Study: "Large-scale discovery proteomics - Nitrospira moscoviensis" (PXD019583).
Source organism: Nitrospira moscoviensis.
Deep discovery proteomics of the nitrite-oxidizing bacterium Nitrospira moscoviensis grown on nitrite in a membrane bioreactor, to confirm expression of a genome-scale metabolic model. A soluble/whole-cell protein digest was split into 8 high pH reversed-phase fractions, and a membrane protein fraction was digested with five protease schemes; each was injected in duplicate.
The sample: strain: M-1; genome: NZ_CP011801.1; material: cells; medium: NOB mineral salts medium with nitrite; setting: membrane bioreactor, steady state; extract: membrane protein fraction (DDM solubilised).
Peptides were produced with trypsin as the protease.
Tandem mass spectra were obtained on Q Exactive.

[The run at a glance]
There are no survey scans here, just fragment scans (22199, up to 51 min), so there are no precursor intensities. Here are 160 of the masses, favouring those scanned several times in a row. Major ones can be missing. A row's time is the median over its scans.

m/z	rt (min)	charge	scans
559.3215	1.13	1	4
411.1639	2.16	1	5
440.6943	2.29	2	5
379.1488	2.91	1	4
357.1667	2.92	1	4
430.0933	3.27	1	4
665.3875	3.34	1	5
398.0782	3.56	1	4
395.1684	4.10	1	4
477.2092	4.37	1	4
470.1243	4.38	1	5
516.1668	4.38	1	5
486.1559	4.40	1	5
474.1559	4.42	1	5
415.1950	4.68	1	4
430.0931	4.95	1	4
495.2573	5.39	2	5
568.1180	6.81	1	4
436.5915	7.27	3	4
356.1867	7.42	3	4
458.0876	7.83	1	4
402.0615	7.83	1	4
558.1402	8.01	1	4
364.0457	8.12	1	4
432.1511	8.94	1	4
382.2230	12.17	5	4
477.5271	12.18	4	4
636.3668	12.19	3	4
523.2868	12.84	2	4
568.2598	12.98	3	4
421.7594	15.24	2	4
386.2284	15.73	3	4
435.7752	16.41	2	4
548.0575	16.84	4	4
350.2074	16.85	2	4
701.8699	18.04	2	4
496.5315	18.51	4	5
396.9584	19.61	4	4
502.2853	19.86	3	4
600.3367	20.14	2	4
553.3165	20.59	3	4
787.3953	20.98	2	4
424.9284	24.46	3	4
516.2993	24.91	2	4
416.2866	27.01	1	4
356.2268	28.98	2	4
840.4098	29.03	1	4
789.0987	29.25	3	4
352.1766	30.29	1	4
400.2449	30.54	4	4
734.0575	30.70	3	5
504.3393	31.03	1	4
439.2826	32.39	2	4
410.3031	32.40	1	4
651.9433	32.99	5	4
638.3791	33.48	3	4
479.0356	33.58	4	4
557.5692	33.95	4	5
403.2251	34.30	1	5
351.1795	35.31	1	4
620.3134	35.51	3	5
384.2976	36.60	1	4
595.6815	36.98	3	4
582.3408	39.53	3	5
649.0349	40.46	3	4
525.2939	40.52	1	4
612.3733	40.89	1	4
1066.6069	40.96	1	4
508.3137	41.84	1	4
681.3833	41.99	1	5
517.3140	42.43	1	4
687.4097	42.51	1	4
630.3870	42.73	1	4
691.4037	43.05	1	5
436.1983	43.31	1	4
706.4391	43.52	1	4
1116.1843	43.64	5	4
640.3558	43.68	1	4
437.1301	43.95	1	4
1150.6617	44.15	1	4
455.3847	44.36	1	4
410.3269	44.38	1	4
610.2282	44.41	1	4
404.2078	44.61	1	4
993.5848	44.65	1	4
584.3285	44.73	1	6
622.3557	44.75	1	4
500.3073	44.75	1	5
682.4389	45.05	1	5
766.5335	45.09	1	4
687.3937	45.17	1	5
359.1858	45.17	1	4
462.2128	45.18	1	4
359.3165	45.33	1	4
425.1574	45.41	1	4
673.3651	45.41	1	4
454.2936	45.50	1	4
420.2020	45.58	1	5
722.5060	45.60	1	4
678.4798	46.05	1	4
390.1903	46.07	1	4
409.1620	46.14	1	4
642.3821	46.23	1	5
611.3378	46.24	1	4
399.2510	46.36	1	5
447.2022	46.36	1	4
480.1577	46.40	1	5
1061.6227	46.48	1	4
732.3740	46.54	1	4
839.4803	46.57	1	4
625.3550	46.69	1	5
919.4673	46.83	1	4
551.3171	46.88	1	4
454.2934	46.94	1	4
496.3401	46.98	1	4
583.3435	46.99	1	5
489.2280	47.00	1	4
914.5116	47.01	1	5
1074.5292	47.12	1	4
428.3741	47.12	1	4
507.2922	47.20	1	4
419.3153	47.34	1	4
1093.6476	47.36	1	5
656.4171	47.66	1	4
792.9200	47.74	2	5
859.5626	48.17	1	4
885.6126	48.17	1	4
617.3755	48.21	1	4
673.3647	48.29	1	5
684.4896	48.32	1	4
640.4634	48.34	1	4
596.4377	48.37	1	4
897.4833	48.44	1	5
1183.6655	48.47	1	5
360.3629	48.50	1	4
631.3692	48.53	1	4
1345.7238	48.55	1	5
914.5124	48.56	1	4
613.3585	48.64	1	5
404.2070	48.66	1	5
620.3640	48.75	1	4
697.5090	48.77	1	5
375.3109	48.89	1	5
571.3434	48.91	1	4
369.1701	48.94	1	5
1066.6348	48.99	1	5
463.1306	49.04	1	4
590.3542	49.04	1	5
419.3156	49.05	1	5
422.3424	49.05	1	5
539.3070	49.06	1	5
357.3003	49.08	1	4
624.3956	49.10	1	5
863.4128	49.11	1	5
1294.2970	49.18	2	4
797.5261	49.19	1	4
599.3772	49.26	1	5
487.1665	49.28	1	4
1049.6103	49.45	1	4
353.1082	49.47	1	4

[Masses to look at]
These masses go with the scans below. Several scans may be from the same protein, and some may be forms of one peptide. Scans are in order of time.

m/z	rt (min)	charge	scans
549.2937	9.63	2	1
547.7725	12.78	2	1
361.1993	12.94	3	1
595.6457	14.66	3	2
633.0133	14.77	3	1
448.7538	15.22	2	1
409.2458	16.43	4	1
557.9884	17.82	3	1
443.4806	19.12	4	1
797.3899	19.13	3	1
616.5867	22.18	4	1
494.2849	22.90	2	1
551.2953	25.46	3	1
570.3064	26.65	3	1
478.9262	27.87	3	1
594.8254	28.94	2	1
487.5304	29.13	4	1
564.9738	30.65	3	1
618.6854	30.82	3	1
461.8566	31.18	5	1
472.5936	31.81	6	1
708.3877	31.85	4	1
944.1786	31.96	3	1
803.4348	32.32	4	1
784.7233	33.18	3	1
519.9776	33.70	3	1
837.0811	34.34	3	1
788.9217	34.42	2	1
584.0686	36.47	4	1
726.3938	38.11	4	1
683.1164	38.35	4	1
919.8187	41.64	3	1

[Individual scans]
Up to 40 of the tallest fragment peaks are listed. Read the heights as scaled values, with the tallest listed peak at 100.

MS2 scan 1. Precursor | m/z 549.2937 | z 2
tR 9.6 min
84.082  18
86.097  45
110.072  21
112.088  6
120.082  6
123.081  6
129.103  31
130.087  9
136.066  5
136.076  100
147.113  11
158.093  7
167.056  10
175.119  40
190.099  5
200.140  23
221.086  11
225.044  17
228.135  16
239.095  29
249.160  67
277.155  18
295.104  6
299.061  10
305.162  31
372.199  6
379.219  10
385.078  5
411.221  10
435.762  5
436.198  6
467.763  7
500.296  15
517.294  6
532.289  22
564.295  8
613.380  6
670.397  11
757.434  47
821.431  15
Matched peaks: 84.082 (immonium K-NH3), 86.097 (immonium L/I), 112.088 (immonium R-NH3), 136.076 (immonium Y), 158.093 (y1-NH3), 175.119 (y1), 249.160 (a2), 277.155 (b2), 372.199 (y3-CH4SO), 379.219 (y7-CH4SO 2+), 411.221 (y7 2+), 435.762 (y8-CH4SO 2+), 436.198 (y3), 467.763 (y8 2+), 500.296 (y4-CH4SO), 517.294 (precursor-CH4SO 2+), 564.295 (y4), 613.380 (y5-CH4SO), 670.397 (y6-CH4SO), 757.434 (y7-CH4SO), 821.431 (y7)
Putative IDs: {"YLSGIKNM[Oxidation]R": "99%"}
Source protein: Small ribosomal subunit protein uS2 (rpsB, A0A0K2GB56)

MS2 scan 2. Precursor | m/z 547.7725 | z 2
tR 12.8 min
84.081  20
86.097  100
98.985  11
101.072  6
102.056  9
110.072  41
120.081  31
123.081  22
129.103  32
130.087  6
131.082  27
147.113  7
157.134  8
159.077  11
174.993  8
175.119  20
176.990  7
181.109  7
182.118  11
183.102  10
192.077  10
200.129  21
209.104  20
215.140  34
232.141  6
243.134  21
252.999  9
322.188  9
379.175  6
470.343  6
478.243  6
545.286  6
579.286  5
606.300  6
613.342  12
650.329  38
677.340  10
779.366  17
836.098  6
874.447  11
Matched peaks: nothing assigned
Putative IDs: no confident match

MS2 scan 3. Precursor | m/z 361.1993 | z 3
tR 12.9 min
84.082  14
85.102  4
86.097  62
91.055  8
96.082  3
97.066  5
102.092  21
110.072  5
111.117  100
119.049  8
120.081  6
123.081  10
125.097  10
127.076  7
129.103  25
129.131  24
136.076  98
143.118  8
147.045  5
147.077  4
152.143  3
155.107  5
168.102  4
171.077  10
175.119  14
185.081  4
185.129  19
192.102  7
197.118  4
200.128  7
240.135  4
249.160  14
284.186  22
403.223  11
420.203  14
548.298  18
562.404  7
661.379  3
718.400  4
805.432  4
Relative to scan 1, the neutral mass is about 16.00 Da lighter. Recurring here: that scan's y1. Moved by the same mass, divided by the ion's charge: that scan's y3 to 420.203, y4 to 548.298, y7 to 805.432, y7 2+ to 403.223.
Matched peaks: 84.082 (immonium K-NH3), 86.097 (immonium L/I), 136.076 (immonium Y), 175.119 (y1), 249.160 (a2), 403.223 (y7 2+), 420.203 (y3), 548.298 (y4), 661.379 (y5), 718.400 (y6), 805.432 (y7)
Putative IDs: {"YLSGIKNMR": "99%"}
Source protein: Small ribosomal subunit protein uS2 (rpsB, A0A0K2GB56)

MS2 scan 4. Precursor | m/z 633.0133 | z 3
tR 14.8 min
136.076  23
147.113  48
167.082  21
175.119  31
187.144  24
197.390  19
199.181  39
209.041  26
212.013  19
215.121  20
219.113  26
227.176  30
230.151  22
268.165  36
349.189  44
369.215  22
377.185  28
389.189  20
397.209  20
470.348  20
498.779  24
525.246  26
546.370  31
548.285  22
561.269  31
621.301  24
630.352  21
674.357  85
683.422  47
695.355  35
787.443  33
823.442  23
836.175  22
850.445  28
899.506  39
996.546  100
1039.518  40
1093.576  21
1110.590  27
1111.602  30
Matched peaks: 147.113 (y1), 199.181 (internal LL-CO), 227.176 (internal LL), 230.151 (internal TK), 389.189 (b3), 498.779 (y9 2+), 546.370 (y5), 561.269 (b5), 621.301 (internal PSEHGL), 674.357 (b6), 683.422 (y6), 787.443 (b7), 899.506 (y8), 996.546 (y9), 1093.576 (y10-NH3), 1110.590 (y10), 1111.602 (y10 13C)
Putative IDs: {"KMEATLLNPSEHGLTKK": "99%"}
Source protein: Small ribosomal subunit protein uS2 (rpsB, A0A0K2GB56)

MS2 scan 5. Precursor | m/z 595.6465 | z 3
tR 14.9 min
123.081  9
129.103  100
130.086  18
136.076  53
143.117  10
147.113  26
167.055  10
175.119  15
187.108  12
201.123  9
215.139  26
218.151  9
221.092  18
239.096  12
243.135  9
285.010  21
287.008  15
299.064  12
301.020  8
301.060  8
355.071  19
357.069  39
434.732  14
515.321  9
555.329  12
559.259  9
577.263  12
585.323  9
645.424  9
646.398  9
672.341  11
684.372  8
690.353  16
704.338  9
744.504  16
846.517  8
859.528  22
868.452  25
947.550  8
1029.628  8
Matched peaks: 129.103 (y1-H2O), 130.086 (y1-NH3), 147.113 (y1), 201.123 (y4-NH3 2+), 434.732 (y8 2+), 555.329 (y5), 559.259 (b5-H2O), 577.263 (b5), 672.341 (b6-H2O), 684.372 (y6), 690.353 (b6), 704.338 (b13-NH3 2+), 868.452 (y8)
Putative IDs: {"KM[Oxidation]EATLLNPSEHGLTK": "90%"}
Source protein: Small ribosomal subunit protein uS2 (rpsB, A0A0K2GB56)

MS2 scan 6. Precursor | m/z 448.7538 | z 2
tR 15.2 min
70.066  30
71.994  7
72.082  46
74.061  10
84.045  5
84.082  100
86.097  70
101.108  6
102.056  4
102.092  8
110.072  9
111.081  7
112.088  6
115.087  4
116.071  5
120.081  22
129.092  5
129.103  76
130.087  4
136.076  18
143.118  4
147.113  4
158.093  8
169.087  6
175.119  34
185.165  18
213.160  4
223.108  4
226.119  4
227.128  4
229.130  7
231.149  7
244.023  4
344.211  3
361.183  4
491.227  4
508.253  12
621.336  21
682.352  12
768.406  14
Matched peaks: 84.045 (immonium E-H2O), 84.082 (immonium K-NH3), 86.097 (immonium L/I), 101.108 (a1), 102.056 (immonium E), 112.088 (immonium R-NH3), 120.081 (immonium F), 158.093 (y1-NH3), 175.119 (y1), 361.183 (y3), 491.227 (y4-NH3), 508.253 (y4), 621.336 (y5), 768.406 (y6)
Putative IDs: {"KFLFGER": "99%"}
Source protein: Small ribosomal subunit protein uS2 (rpsB, A0A0K2GB56)

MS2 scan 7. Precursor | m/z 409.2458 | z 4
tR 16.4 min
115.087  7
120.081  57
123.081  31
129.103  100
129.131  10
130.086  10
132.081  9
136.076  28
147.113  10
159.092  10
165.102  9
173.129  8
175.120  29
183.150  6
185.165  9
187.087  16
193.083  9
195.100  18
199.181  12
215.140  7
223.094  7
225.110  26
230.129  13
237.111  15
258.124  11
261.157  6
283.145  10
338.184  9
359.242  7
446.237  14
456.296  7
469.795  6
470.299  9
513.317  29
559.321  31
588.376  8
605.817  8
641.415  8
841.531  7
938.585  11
Matched peaks: 175.120 (y1), 338.184 (internal SLH), 359.242 (y3), 456.296 (y4), 469.795 (y9 2+), 513.317 (y5), 641.415 (y6), 841.531 (y8), 938.585 (y9)
Putative IDs: {"MKVSLHPSIKGPALR": "99%"}
Source protein: Proteasome-associated ATPase (arc, A0A0K2GG68)

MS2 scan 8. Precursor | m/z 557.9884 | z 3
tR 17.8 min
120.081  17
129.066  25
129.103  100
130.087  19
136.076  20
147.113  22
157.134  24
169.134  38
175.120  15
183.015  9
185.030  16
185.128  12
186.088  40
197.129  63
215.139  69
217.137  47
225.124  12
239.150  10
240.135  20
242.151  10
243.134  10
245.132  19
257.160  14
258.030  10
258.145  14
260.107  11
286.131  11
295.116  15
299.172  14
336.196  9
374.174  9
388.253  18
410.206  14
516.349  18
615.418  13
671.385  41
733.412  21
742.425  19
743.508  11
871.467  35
Matched peaks: 129.103 (y1-H2O), 130.087 (y1-NH3), 147.113 (y1), 215.139 (a2), 225.124 (b2-H2O), 243.134 (b2), 257.160 (y2-H2O), 258.145 (y2-NH3), 299.172 (internal IGQ), 388.253 (y3), 410.206 (b4-H2O), 516.349 (y4), 615.418 (y5)
Putative IDs: {"EIGQMQKEIVKLQK": "90%"}
Source protein: Small ribosomal subunit protein uS2 (rpsB, A0A0K2GB56)

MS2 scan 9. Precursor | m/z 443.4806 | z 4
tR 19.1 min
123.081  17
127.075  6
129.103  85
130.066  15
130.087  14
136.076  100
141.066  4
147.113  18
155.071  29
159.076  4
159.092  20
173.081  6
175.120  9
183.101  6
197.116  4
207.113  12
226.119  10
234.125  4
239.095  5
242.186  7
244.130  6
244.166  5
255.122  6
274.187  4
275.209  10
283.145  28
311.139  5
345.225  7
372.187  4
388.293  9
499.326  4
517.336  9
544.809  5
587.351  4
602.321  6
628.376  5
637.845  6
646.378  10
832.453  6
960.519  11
Matched peaks: nothing assigned
Putative IDs: no reliable match

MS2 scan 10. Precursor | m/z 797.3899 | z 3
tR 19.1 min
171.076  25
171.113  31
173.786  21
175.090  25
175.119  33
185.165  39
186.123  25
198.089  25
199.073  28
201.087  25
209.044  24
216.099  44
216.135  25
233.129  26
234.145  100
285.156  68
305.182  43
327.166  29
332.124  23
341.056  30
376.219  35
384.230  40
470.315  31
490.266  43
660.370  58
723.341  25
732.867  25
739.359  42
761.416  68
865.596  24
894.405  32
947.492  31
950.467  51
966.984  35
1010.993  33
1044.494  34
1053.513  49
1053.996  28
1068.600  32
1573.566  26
Matched peaks: 171.113 (internal GI), 198.089 (internal QS-H2O), 216.099 (internal QS), 216.135 (y2-H2O), 234.145 (y2), 285.156 (b3), 305.182 (y3), 376.219 (y4), 490.266 (y5), 660.370 (y7), 761.416 (y8), 894.405 (b16 2+), 947.492 (y9), 1044.494 (y19-H2O 2+), 1053.513 (y19 2+)
Putative IDs: {"GVQSSEGQHRETFWTGINAASK": "90%"}
Source protein: LPS-assembly protein LptD (NITMOv2_1443, A0A0K2GA99)

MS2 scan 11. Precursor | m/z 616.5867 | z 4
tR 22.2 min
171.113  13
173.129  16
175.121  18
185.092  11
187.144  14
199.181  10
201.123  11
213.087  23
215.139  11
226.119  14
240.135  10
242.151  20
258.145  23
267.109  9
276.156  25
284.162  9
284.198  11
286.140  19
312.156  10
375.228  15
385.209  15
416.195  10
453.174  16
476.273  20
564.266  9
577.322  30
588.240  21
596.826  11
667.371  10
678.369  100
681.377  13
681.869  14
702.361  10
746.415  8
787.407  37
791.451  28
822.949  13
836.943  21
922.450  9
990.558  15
Matched peaks: 171.113 (b2), 173.129 (internal TV-CO), 185.092 (internal PD-CO), 187.144 (internal IT-CO), 201.123 (internal TV), 213.087 (internal PD), 215.139 (internal IT), 226.119 (internal GAP), 242.151 (internal IQ), 258.145 (y2-H2O), 276.156 (y2), 284.198 (b3), 312.156 (internal PDV), 375.228 (y3), 476.273 (y4), 577.322 (y5), 678.369 (y6), 681.377 (b13 2+), 787.407 (b15 2+), 791.451 (y7), 836.943 (b16 2+), 990.558 (b9)
Putative IDs: {"GLIQLGRHDKDGAPDVITTTVEK": "99%"}
Source protein: NADH-quinone oxidoreductase subunit B (nuoB, A0A0K2G6K9)

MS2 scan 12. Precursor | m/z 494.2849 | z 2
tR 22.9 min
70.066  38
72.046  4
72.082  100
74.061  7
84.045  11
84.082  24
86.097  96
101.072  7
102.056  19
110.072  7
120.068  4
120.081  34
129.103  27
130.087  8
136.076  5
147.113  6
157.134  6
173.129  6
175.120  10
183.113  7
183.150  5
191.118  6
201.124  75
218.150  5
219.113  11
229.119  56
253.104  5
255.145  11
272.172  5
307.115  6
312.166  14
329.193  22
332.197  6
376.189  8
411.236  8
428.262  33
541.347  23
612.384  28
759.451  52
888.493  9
Matched peaks: 70.066 (immonium P), 72.082 (immonium V), 84.045 (immonium E-H2O), 86.097 (immonium L/I), 102.056 (immonium E), 120.081 (immonium F), 175.120 (y1), 191.118 (internal FA-CO), 201.124 (a2), 219.113 (internal FA), 229.119 (b2), 255.145 (y2-NH3), 272.172 (y2), 312.166 (y3-NH3), 329.193 (y3), 332.197 (internal FAI), 376.189 (b3), 411.236 (y4-NH3), 428.262 (y4), 541.347 (y5), 612.384 (y6), 759.451 (y7), 888.493 (y8)
Putative IDs: {"VEFAIVGPR": "99%"}
Source protein: PorV/PorQ family protein (NITMOv2_2288, A0A0K2GCV8)

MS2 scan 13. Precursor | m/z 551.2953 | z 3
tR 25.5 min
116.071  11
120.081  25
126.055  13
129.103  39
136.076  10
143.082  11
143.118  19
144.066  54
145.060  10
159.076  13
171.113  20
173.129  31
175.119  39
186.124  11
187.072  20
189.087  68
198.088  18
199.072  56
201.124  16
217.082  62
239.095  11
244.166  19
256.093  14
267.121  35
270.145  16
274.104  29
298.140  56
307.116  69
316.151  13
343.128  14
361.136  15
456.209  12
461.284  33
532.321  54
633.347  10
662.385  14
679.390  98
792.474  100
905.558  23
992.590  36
Matched peaks: 120.081 (immonium F), 143.118 (internal VA-CO), 145.060 (internal SG), 159.076 (internal AS), 171.113 (internal VA), 173.129 (internal TV-CO), 175.119 (y1), 187.072 (internal GE), 189.087 (a2), 199.072 (b2-H2O), 201.124 (internal TV), 217.082 (b2), 256.093 (internal SGE-H2O), 274.104 (internal SGE), 298.140 (b3-H2O), 316.151 (b3), 361.136 (internal SGES), 456.209 (b5-H2O), 461.284 (y4), 532.321 (y5), 633.347 (y12 2+), 679.390 (y6), 792.474 (y7), 905.558 (y8), 992.590 (y9)
Putative IDs: {"DTVASGESILFAGTKR": "99%"}
Source protein: Small ribosomal subunit protein uS2 (rpsB, A0A0K2GB56)

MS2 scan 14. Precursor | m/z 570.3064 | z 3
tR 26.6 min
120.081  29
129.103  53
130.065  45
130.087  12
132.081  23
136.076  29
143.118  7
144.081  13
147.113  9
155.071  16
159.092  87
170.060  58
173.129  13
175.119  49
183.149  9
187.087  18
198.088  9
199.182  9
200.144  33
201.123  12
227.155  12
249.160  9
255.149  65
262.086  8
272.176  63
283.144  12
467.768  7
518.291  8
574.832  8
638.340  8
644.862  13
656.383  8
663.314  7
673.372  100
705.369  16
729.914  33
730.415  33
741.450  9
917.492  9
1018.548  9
Matched peaks: 120.081 (immonium F), 159.092 (immonium W), 175.119 (y1), 262.086 (internal GGM[Oxidation]), 272.176 (a2), 467.768 (y7 2+), 518.291 (y8 2+), 574.832 (y9 2+), 656.383 (y5-NH3), 673.372 (y12-CH4SO 2+), 705.369 (y12 2+), 917.492 (y7-NH3), 1018.548 (y8-NH3)
Putative IDs: {"WLGGM[Oxidation]LTNFQTIRR": "90%"}
Source protein: Small ribosomal subunit protein uS2 (rpsB, A0A0K2GB56)

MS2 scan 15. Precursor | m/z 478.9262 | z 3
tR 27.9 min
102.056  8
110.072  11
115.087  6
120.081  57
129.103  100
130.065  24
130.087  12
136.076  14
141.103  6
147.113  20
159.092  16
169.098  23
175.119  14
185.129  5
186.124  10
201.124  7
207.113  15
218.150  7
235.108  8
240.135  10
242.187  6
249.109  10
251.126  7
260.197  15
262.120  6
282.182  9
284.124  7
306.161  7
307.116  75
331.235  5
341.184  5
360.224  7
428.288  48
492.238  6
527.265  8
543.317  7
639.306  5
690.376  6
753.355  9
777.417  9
Matched peaks: 102.056 (a1), 120.081 (immonium F), 129.103 (y1-H2O), 130.087 (y1-NH3), 147.113 (y1), 159.092 (immonium W), 240.135 (b2-H2O), 242.187 (y2-H2O), 260.197 (y2), 282.182 (internal PAL), 284.124 (internal DPA), 331.235 (y3), 428.288 (y4), 527.265 (b4-H2O), 543.317 (y5), 777.417 (y7)
Putative IDs: {"EKWTLSFDPALK": "99%"}
Source protein: Uncharacterized protein (NITMOv2_0502, A0A0K2G7L3)

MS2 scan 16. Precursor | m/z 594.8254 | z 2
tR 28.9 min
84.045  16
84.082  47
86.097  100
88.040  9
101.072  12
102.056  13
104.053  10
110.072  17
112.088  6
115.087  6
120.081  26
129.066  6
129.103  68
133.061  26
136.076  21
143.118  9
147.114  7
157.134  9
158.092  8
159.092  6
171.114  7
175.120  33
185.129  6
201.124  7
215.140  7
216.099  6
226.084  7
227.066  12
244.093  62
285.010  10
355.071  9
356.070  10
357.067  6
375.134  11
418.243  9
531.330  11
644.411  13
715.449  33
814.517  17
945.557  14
Matched peaks: 84.045 (immonium Q-NH3), 86.097 (immonium L/I), 88.040 (a1), 101.072 (immonium Q), 104.053 (immonium M), 112.088 (immonium R-NH3), 143.118 (internal VA-CO), 157.134 (internal AI-CO), 158.092 (y1-NH3), 171.114 (internal VA), 175.120 (y1), 185.129 (internal AI), 201.124 (internal LS), 216.099 (a2), 226.084 (b2-H2O), 227.066 (b2-NH3), 244.093 (b2), 375.134 (b3), 418.243 (y4), 531.330 (y5), 644.411 (y6), 715.449 (y7), 814.517 (y8), 945.557 (y9)
Putative IDs: {"DQMVAILSGVR": "99%"}
Source protein: Lipoprotein (NITMOv2_2118, A0A0K2GC55)

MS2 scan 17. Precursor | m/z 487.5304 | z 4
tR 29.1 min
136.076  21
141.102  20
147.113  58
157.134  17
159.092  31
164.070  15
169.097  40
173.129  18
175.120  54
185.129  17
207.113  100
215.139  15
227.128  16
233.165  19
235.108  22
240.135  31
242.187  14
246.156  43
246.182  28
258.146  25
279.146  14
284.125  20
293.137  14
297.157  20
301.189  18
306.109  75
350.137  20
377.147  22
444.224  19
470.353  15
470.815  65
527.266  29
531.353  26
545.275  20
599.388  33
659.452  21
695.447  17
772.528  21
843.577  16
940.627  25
Against scan 15, the neutral mass is about 512.34 Da heavier. Shared peaks include scan 15's y1. Moved by the same mass: scan 15's y2 to 772.528 (y7 here), y3 to 843.577 (y8 here), y4 to 940.627 (y9 here).
Matched peaks: 147.113 (y1), 159.092 (immonium W), 173.129 (y3 2+), 240.135 (b2-H2O), 246.182 (y2), 258.146 (b2), 284.125 (internal DPA), 350.137 (internal SFD), 444.224 (b3), 470.815 (y9 2+), 527.266 (b4-H2O), 531.353 (y5), 545.275 (b4), 659.452 (y6), 772.528 (y7), 843.577 (y8), 940.627 (y9)
Putative IDs: {"EKWTLSFDPALKSVVVK": "99%"}
Source protein: Uncharacterized protein (NITMOv2_0502, A0A0K2G7L3)

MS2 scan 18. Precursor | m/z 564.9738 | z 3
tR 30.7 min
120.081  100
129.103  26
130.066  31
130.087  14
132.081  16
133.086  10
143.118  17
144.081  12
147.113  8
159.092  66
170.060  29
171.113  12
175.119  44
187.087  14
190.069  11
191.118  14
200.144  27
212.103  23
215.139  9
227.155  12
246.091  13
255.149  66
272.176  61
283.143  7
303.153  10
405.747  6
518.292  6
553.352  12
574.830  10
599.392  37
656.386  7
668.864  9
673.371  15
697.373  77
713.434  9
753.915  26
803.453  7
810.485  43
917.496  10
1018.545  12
Against scan 14, this peptide measures about 16.00 Da lighter. Recurring here: scan 14's y1, y8 2+ and y9 2+. Moved by the same mass, divided by the ion's charge: that scan's y12 2+ to 697.373.
Matched peaks: 120.081 (immonium F), 143.118 (internal LG-CO), 159.092 (immonium W), 171.113 (internal LG), 175.119 (y1), 215.139 (internal LT), 246.091 (internal GGM), 272.176 (a2), 518.292 (y8 2+), 574.830 (y9 2+), 656.386 (y5-NH3), 668.864 (y11 2+), 697.373 (y12 2+), 753.915 (y13 2+), 803.453 (y6-NH3), 917.496 (y7-NH3), 1018.545 (y8-NH3)
Putative IDs: {"WLGGMLTNFQTIRR": "90%"}
Source protein: Small ribosomal subunit protein uS2 (rpsB, A0A0K2GB56)

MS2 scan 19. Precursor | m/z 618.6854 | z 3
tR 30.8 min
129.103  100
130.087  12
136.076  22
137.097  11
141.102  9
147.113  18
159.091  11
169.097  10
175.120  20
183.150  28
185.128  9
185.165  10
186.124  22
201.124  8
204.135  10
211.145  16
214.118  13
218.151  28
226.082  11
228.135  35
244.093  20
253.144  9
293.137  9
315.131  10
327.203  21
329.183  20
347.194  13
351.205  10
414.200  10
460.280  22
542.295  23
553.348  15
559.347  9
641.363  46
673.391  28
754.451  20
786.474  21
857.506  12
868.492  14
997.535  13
Matched peaks: 129.103 (y1-H2O), 130.087 (y1-NH3), 147.113 (y1), 169.097 (b2-NH3), 185.128 (internal AL), 186.124 (b2), 201.124 (y2-NH3), 214.118 (internal NV), 218.151 (y2), 226.082 (internal NE-H2O), 228.135 (internal LN), 244.093 (internal NE), 315.131 (internal GQE), 327.203 (internal VLN), 329.183 (y3-H2O), 347.194 (y3), 414.200 (internal GQEV), 460.280 (y4), 542.295 (b5), 559.347 (y5), 641.363 (b6), 673.391 (y6), 754.451 (b7), 786.474 (y7), 857.506 (y8), 868.492 (b8), 997.535 (b9)
Putative IDs: {"KGQEVVLNEALNVIEAK": "99%"}
Source protein: Proteasome-associated ATPase (arc, A0A0K2GG68)

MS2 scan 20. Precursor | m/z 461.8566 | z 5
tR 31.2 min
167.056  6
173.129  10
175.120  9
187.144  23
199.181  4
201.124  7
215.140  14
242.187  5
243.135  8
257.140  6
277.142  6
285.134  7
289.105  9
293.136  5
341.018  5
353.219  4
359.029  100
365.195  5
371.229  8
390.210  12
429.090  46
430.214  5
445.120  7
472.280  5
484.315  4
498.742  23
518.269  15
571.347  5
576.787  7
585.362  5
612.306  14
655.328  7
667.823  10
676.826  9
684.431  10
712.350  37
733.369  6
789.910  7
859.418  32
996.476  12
Matched peaks: 175.120 (y1), 353.219 (internal IKE-H2O), 365.195 (internal AGVH), 371.229 (internal IKE), 390.210 (y3), 430.214 (y7 2+), 472.280 (internal TIKE), 484.315 (internal IKEL), 498.742 (y8 2+), 518.269 (y4), 576.787 (y10 2+), 612.306 (y11 2+), 655.328 (y5), 667.823 (y12-H2O 2+), 676.826 (y12 2+), 712.350 (y6), 733.369 (y13 2+), 789.910 (y14 2+), 859.418 (y7), 996.476 (y8)
Putative IDs: {"GVVTIKELLEAGVHFGHQTNR": "99%"}
Source protein: Small ribosomal subunit protein uS2 (rpsB, A0A0K2GB56)

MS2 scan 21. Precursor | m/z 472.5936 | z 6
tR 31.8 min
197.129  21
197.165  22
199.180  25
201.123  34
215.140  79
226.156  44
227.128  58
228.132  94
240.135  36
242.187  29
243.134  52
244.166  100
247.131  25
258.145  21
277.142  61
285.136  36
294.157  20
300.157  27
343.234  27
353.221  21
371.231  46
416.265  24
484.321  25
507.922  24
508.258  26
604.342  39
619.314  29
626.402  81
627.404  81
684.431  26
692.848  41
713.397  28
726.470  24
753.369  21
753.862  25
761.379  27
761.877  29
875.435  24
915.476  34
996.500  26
Compared with scan 20, this peptide measures about 525.27 Da heavier. Shifted by that mass, divided by the ion's charge: that scan's y3 to 915.476 (y7 here), y7 2+ to 692.848 (y11 2+ here), y8 2+ to 761.379 (y12 2+ here).
Matched peaks: 226.156 (y2-H2O), 244.166 (y2), 507.922 (y12 3+), 508.258 (y12 3+ 13C), 619.314 (y10 2+), 692.848 (y11 2+), 761.379 (y12 2+), 761.877 (y12 2+ 13C), 915.476 (y7)
Putative IDs: {"GVVTIKELLEAGVHFGHQTNRWNPK": "60%", "something unlisted": "40%"}
Source protein: Small ribosomal subunit protein uS2 (rpsB, A0A0K2GB56), if the peptide is right

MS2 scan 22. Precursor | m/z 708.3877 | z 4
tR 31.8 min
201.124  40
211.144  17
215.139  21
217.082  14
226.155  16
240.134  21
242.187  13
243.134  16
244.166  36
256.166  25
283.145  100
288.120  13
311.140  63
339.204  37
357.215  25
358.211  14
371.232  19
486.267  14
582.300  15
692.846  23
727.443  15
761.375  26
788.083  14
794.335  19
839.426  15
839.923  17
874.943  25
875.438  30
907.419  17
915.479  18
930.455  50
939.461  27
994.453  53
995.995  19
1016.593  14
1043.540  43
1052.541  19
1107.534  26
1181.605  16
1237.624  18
Compared with scan 20, this peptide measures about 525.28 Da heavier. Shifted by that mass, divided by the ion's charge: that scan's y3 to 915.479 (y7 here), y4 to 1043.540 (y8 here), y6 to 1237.624 (y10 here), y7 2+ to 692.846 (y11 2+ here), y8 2+ to 761.375 (y12 2+ here).
Matched peaks: 201.124 (internal VT), 215.139 (internal TI), 226.155 (y2-H2O), 242.187 (internal IK), 243.134 (internal EL), 244.166 (y2), 256.166 (b3), 339.204 (b4-H2O), 357.215 (b4), 358.211 (y3), 371.232 (internal IKE), 582.300 (y9-NH3 2+), 692.846 (y11 2+), 727.443 (b7), 761.375 (y12 2+), 839.426 (y14 2+), 839.923 (y14 2+ 13C), 874.943 (y15 2+), 875.438 (y15 2+ 13C), 915.479 (y7), 930.455 (y16-H2O 2+), 939.461 (y16 2+), 995.995 (y17 2+), 1043.540 (y8), 1052.541 (y18 2+), 1237.624 (y10)
Putative IDs: {"GVVTIKELLEAGVHFGHQTNRWNPK": "99%"}
Source protein: Small ribosomal subunit protein uS2 (rpsB, A0A0K2GB56)

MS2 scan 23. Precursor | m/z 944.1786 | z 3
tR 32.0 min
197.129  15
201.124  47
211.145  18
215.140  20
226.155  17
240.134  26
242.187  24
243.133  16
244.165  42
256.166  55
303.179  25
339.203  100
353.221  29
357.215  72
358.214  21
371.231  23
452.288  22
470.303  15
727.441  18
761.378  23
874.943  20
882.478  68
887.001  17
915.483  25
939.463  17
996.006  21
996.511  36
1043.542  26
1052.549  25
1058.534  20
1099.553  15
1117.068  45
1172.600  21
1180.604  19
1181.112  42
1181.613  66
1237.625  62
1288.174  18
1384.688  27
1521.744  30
Same neutral mass as scan 22, at another charge and at about the same time. Recurring here: that scan's y7, y8, y10, y12 2+, y15 2+, y16 2+, y17 2+ and y18 2+.
Matched peaks: 197.129 (internal TI-H2O), 201.124 (internal VT), 215.140 (internal TI), 226.155 (y2-H2O), 242.187 (internal IK), 243.133 (internal EL), 244.165 (y2), 256.166 (b3), 339.203 (b4-H2O), 353.221 (internal IKE-H2O), 357.215 (b4), 358.214 (y3), 371.231 (internal IKE), 452.288 (b5-H2O), 470.303 (b5), 727.441 (b7), 761.378 (y12 2+), 874.943 (y15 2+), 915.483 (y7), 939.463 (y16 2+), 996.006 (y17 2+), 996.511 (y17 2+ 13C), 1043.542 (y8), 1052.549 (y18 2+), 1117.068 (y19 2+), 1172.600 (y20-NH3 2+), 1180.604 (y9), 1181.112 (y20 2+), 1181.613 (y20 2+ 13C), 1237.625 (y10), 1288.174 (y22 2+), 1384.688 (y11), 1521.744 (y12)
Putative IDs: {"GVVTIKELLEAGVHFGHQTNRWNPK": "99%"}
Source protein: Small ribosomal subunit protein uS2 (rpsB, A0A0K2GB56)

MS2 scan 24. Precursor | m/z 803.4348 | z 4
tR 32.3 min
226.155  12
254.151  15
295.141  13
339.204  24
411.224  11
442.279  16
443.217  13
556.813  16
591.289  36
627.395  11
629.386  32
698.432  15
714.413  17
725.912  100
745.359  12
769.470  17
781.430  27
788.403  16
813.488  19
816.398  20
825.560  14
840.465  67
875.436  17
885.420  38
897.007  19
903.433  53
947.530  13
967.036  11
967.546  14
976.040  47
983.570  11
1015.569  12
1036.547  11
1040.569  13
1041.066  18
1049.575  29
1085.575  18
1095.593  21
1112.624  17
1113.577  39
Matched peaks: 339.204 (internal QPL), 443.217 (b9-H2O 2+), 556.813 (y10 2+), 591.289 (b5), 629.386 (y5), 725.912 (y13 2+), 745.359 (b7), 781.430 (y14-NH3 2+), 788.403 (a8), 816.398 (b8), 840.465 (y15 2+), 875.436 (a9), 885.420 (b9-H2O), 897.007 (y16 2+), 903.433 (b9), 947.530 (y17 2+), 967.036 (y18-H2O 2+), 967.546 (y18-H2O 2+ 13C), 976.040 (y18 2+), 1015.569 (y9), 1040.569 (y19-H2O 2+), 1041.066 (y19-NH3 2+), 1049.575 (y19 2+), 1085.575 (a11), 1095.593 (y10-NH3), 1112.624 (y10), 1113.577 (b11)
Putative IDs: {"ARDFTPGASPLFGTLTQPLQPATVDIQGRR": "90%"}
Source protein: LPS-assembly protein LptD (NITMOv2_1443, A0A0K2GA99)

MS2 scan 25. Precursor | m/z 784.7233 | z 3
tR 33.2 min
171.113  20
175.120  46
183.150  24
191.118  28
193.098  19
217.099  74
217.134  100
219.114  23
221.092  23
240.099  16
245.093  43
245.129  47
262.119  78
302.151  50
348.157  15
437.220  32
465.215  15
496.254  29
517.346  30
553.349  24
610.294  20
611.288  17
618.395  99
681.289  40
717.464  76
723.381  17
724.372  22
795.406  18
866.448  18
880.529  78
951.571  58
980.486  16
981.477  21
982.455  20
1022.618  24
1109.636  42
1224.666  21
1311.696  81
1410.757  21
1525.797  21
Matched peaks: 193.098 (internal GY-CO), 217.134 (internal PF-CO), 221.092 (internal GY), 245.093 (b2-NH3), 245.129 (internal PF), 262.119 (b2), 302.151 (internal PFG), 465.215 (internal PFGY), 517.346 (y4), 618.395 (y5), 681.289 (internal PFGYTD), 717.464 (y6), 880.529 (y7), 951.571 (y8), 1109.636 (y10), 1224.666 (y11), 1311.696 (y12), 1410.757 (y13), 1525.797 (y14)
Putative IDs: {"FNPFGYTDVSDSAAYVTTLRK": "99%"}
Source protein: Uncharacterized protein (NITMOv2_0502, A0A0K2G7L3)
Probably mixed in: EQVGWHYVNSGIDAALNGTYR, 3+, precursor 784.05. Ions: 175.120 (y1), 496.254 (y4), 610.294 (y5), 723.381 (y6), 980.486 (y9)

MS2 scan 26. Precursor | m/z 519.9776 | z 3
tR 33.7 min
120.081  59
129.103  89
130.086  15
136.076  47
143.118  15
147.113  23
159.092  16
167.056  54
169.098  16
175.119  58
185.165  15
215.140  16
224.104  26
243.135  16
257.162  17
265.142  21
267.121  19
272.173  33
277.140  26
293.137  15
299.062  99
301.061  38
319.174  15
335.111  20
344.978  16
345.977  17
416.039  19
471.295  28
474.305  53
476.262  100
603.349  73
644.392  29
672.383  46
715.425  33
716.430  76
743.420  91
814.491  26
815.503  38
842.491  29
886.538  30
Matched peaks: 136.076 (immonium Y), 175.119 (y1), 215.140 (internal LE-CO), 243.135 (internal LE), 257.162 (y2-NH3), 474.305 (y4), 476.262 (b4), 603.349 (y5), 644.392 (a6), 672.383 (b6), 715.425 (a7), 716.430 (y6), 743.420 (b7), 814.491 (a8), 815.503 (y7), 842.491 (b8), 886.538 (y8)
Putative IDs: {"RGVYPVAVLESLVR": "99%"}
Source protein: Uncharacterized protein (NITMOv2_0502, A0A0K2G7L3)

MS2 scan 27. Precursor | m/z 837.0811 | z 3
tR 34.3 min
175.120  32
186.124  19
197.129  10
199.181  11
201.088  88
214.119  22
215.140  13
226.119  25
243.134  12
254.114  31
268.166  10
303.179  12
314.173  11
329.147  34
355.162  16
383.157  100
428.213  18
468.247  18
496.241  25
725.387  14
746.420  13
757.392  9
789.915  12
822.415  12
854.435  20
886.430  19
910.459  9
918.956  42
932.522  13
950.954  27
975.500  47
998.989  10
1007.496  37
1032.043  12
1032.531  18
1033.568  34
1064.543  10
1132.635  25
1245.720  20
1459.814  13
Matched peaks: 175.120 (y1), 226.119 (a3), 254.114 (b3), 303.179 (y2), 314.173 (internal AEI), 355.162 (a4), 383.157 (b4), 468.247 (a5), 496.241 (b5), 725.387 (y12-CH4SO 2+), 757.392 (y12 2+), 854.435 (y14-CH4SO 2+), 886.430 (y14 2+), 918.956 (y15-CH4SO 2+), 950.954 (y15 2+), 975.500 (y16-CH4SO 2+), 998.989 (y16-NH3 2+), 1007.496 (y16 2+)
Putative IDs: {"[Gln->pyro-Glu]-QAAEILEEEAKRANM[Oxidation]FYVNQR": "90%"}
Source protein: Small ribosomal subunit protein uS2 (rpsB, A0A0K2GB56)

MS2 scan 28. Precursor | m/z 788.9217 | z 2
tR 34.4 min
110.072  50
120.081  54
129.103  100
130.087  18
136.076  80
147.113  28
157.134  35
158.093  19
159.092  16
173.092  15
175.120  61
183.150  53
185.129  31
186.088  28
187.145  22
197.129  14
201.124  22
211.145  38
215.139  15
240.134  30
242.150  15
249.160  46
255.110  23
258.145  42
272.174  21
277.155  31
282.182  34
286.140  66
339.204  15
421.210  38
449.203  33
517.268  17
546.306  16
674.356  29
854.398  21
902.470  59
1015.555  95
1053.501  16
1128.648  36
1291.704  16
Matched peaks: 136.076 (immonium Y), 158.093 (y1-NH3), 175.120 (y1), 258.145 (a3), 286.140 (b3), 421.210 (a4), 449.203 (b4), 546.306 (y5), 674.356 (y6), 902.470 (y8), 1015.555 (y9), 1128.648 (y10), 1291.704 (y11)
Putative IDs: {"N[Deamidated]GIYIIDLQQTAAR": "95%"}
Source protein: Small ribosomal subunit protein uS2 (rpsB, A0A0K2GB56)

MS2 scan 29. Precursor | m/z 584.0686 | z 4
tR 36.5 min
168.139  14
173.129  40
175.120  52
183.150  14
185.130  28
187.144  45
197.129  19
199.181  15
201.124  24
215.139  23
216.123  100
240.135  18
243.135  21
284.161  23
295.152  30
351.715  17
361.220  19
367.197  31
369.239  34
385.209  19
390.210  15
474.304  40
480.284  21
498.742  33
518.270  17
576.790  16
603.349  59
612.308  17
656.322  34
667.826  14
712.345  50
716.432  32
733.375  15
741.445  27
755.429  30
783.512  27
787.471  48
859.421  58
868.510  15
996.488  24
Relative to scan 20, the neutral mass is about 28.00 Da heavier. The peaks in common include scan 20's y4, y6, y7, y8, y8 2+, y10 2+, y11 2+ and y13 2+.
Matched peaks: 175.120 (y1), 284.161 (b3), 367.197 (b4-H2O), 385.209 (b4), 390.210 (y3), 480.284 (b5-H2O), 498.742 (y8 2+), 518.270 (y4), 576.790 (y10 2+), 612.308 (y11 2+), 667.826 (y12-H2O 2+), 712.345 (y6), 733.375 (y13 2+), 755.429 (b7), 859.421 (y7), 868.510 (b8), 996.488 (y8)
Putative IDs: {"[Formyl]-GVVTIKELLEAGVHFGHQTNR": "85%", "something unlisted": "15%"}
Source protein: Small ribosomal subunit protein uS2 (rpsB, A0A0K2GB56)

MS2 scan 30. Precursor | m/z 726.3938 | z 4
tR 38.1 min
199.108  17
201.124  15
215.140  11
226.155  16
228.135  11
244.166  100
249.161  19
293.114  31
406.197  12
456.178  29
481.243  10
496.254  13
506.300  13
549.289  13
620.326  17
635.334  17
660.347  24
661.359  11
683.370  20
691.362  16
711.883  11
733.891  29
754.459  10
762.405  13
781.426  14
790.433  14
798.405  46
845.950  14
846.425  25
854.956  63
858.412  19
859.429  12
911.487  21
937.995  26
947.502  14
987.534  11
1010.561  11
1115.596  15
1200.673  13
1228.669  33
Matched peaks: 215.140 (internal TL), 226.155 (y2-H2O), 244.166 (y2), 293.114 (internal YE), 406.197 (internal IYE), 456.178 (internal YEY), 481.243 (internal HTLE), 506.300 (y4), 635.334 (y5), 660.347 (b5), 683.370 (b12 2+), 733.891 (b13 2+), 781.426 (b14-H2O 2+), 790.433 (b14 2+), 798.405 (y6), 845.950 (b15-H2O 2+), 854.956 (b15 2+), 911.487 (y7), 937.995 (b17-H2O 2+), 987.534 (b18-H2O 2+), 1010.561 (y8), 1115.596 (b10), 1200.673 (a11), 1228.669 (b11)
Putative IDs: {"RFQLDEGVGLLHTLEPSVIYEYVPK": "99%"}
Source protein: LPS-assembly protein LptD (NITMOv2_1443, A0A0K2GA99)

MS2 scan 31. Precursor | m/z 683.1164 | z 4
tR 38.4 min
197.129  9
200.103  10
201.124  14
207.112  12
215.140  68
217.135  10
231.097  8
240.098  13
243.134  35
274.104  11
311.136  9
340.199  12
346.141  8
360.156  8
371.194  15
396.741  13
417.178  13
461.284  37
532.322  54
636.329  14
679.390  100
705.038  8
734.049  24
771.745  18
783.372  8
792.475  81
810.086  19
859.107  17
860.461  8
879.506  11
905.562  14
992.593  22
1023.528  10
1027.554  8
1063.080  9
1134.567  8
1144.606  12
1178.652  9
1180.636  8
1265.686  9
Compared with scan 13, this peptide measures about 1077.57 Da heavier. Recurring here: that scan's y4, y5, y6, y7, y8 and y9.
Matched peaks: 200.103 (internal QA), 201.124 (internal TV), 215.140 (a2), 243.134 (b2), 274.104 (internal SGE), 340.199 (y6 2+), 371.194 (b3), 396.741 (y7 2+), 461.284 (y4), 532.322 (y5), 679.390 (y6), 792.475 (y7), 905.562 (y8), 992.593 (y9), 1027.554 (y19 2+), 1063.080 (y20 2+), 1144.606 (y21 2+), 1178.652 (y11), 1265.686 (y12)
Putative IDs: {"LEQAYAFVRDTVASGESILFAGTKR": "99%"}
Source protein: Small ribosomal subunit protein uS2 (rpsB, A0A0K2GB56)

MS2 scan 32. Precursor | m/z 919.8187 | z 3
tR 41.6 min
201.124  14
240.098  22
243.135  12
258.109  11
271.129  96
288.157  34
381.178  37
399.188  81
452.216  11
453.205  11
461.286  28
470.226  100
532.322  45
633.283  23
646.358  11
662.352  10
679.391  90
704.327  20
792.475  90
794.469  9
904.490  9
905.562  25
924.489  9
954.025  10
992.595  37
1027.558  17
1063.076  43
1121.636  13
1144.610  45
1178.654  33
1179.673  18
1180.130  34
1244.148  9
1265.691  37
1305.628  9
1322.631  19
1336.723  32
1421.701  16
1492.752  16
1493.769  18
Compared with scan 31, the neutral mass is about 28.00 Da heavier. Recurring here: that scan's y7, y8, y9, y11, y12, y19 2+, y20 2+ and y21 2+. Shifted by that mass: scan 31's b2 to 271.129, b3 to 399.188.
Matched peaks: 201.124 (internal TV), 240.098 (internal EQ-H2O), 243.135 (a2), 258.109 (internal EQ), 271.129 (b2), 381.178 (b3-H2O), 399.188 (b3), 452.216 (b4-H2O), 453.205 (b4-NH3), 461.286 (y4), 470.226 (b4), 532.322 (y5), 633.283 (b5), 679.391 (y6), 704.327 (b6), 792.475 (y7), 904.490 (y17 2+), 905.562 (y8), 954.025 (y18 2+), 992.595 (y9), 1027.558 (y19 2+), 1063.076 (y20 2+), 1121.636 (y10), 1144.610 (y21 2+), 1178.654 (y11), 1180.130 (y22 2+), 1244.148 (y23 2+), 1265.691 (y12), 1305.628 (b11-NH3), 1322.631 (b11), 1336.723 (y13), 1421.701 (b12), 1492.752 (b13)
Putative IDs: {"[Formyl]-LEQAYAFVRDTVASGESILFAGTKR": "90%"}
Source protein: Small ribosomal subunit protein uS2 (rpsB, A0A0K2GB56)

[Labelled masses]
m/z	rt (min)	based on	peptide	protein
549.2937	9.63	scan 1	YLSGIKNM[Oxidation]R	rpsB
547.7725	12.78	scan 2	unlabelled	-
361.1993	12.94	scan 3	YLSGIKNMR	rpsB
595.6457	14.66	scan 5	KM[Oxidation]EATLLNPSEHGLTK	rpsB
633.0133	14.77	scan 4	KMEATLLNPSEHGLTKK	rpsB
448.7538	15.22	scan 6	KFLFGER	rpsB
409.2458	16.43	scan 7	MKVSLHPSIKGPALR	arc
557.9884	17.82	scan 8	EIGQMQKEIVKLQK	rpsB
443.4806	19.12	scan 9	unlabelled	-
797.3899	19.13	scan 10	GVQSSEGQHRETFWTGINAASK	LPS-assembly protein LptD (A0A0K2GA99)
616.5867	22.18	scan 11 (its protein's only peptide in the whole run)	GLIQLGRHDKDGAPDVITTTVEK	nuoB (rests on one peptide)
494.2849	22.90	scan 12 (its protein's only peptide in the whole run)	VEFAIVGPR	PorV/PorQ family protein (A0A0K2GCV8) (rests on one peptide)
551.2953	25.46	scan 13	DTVASGESILFAGTKR	rpsB
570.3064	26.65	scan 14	WLGGM[Oxidation]LTNFQTIRR	rpsB
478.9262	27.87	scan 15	EKWTLSFDPALK	Uncharacterized protein (A0A0K2G7L3)
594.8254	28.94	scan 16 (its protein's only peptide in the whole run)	DQMVAILSGVR	Lipoprotein (A0A0K2GC55) (rests on one peptide)
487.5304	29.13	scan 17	EKWTLSFDPALKSVVVK	Uncharacterized protein (A0A0K2G7L3)
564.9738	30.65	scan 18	WLGGMLTNFQTIRR	rpsB
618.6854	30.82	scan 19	KGQEVVLNEALNVIEAK	arc
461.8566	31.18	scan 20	GVVTIKELLEAGVHFGHQTNR	rpsB
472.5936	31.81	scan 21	GVVTIKELLEAGVHFGHQTNRWNPK (uncertain)	rpsB, if the peptide is right
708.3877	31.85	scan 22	GVVTIKELLEAGVHFGHQTNRWNPK	rpsB
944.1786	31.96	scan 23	GVVTIKELLEAGVHFGHQTNRWNPK	rpsB
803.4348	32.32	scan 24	ARDFTPGASPLFGTLTQPLQPATVDIQGRR	LPS-assembly protein LptD (A0A0K2GA99)
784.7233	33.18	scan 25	FNPFGYTDVSDSAAYVTTLRK	Uncharacterized protein (A0A0K2G7L3)
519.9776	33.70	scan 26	RGVYPVAVLESLVR	Uncharacterized protein (A0A0K2G7L3)
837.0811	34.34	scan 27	[Gln->pyro-Glu]-QAAEILEEEAKRANM[Oxidation]FYVNQR	rpsB
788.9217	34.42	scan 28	N[Deamidated]GIYIIDLQQTAAR	rpsB
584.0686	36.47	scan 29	[Formyl]-GVVTIKELLEAGVHFGHQTNR	rpsB
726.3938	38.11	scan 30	RFQLDEGVGLLHTLEPSVIYEYVPK	LPS-assembly protein LptD (A0A0K2GA99)
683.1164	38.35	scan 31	LEQAYAFVRDTVASGESILFAGTKR	rpsB
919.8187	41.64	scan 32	[Formyl]-LEQAYAFVRDTVASGESILFAGTKR	rpsB

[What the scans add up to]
- Scans 1, 3, 4, 5, 6, 8, 13, 14, 18, 20, 22, 23, 27, 28, 29, 31 and 32: 12 peptides of Small ribosomal subunit protein uS2 (rpsB, A0A0K2GB56). These scans cover residues 2-26, 29-109 and 116-155 of its 257 residues. Scan 21 may belong here too.
- Scans 7 and 19: 2 peptides of Proteasome-associated ATPase (arc, A0A0K2GG68). These scans cover residues 126-157 of its 589 residues.
- Scans 10, 24 and 30: 3 peptides of LPS-assembly protein LptD (NITMOv2_1443, A0A0K2GA99). These scans cover residues 452-473, 477-501 and 559-588 of its 813 residues.
- Scans 15, 17, 25 and 26: 4 peptides of Uncharacterized protein (NITMOv2_0502, A0A0K2G7L3). These scans cover residues 9-25, 30-43 and 46-66 of its 89 residues.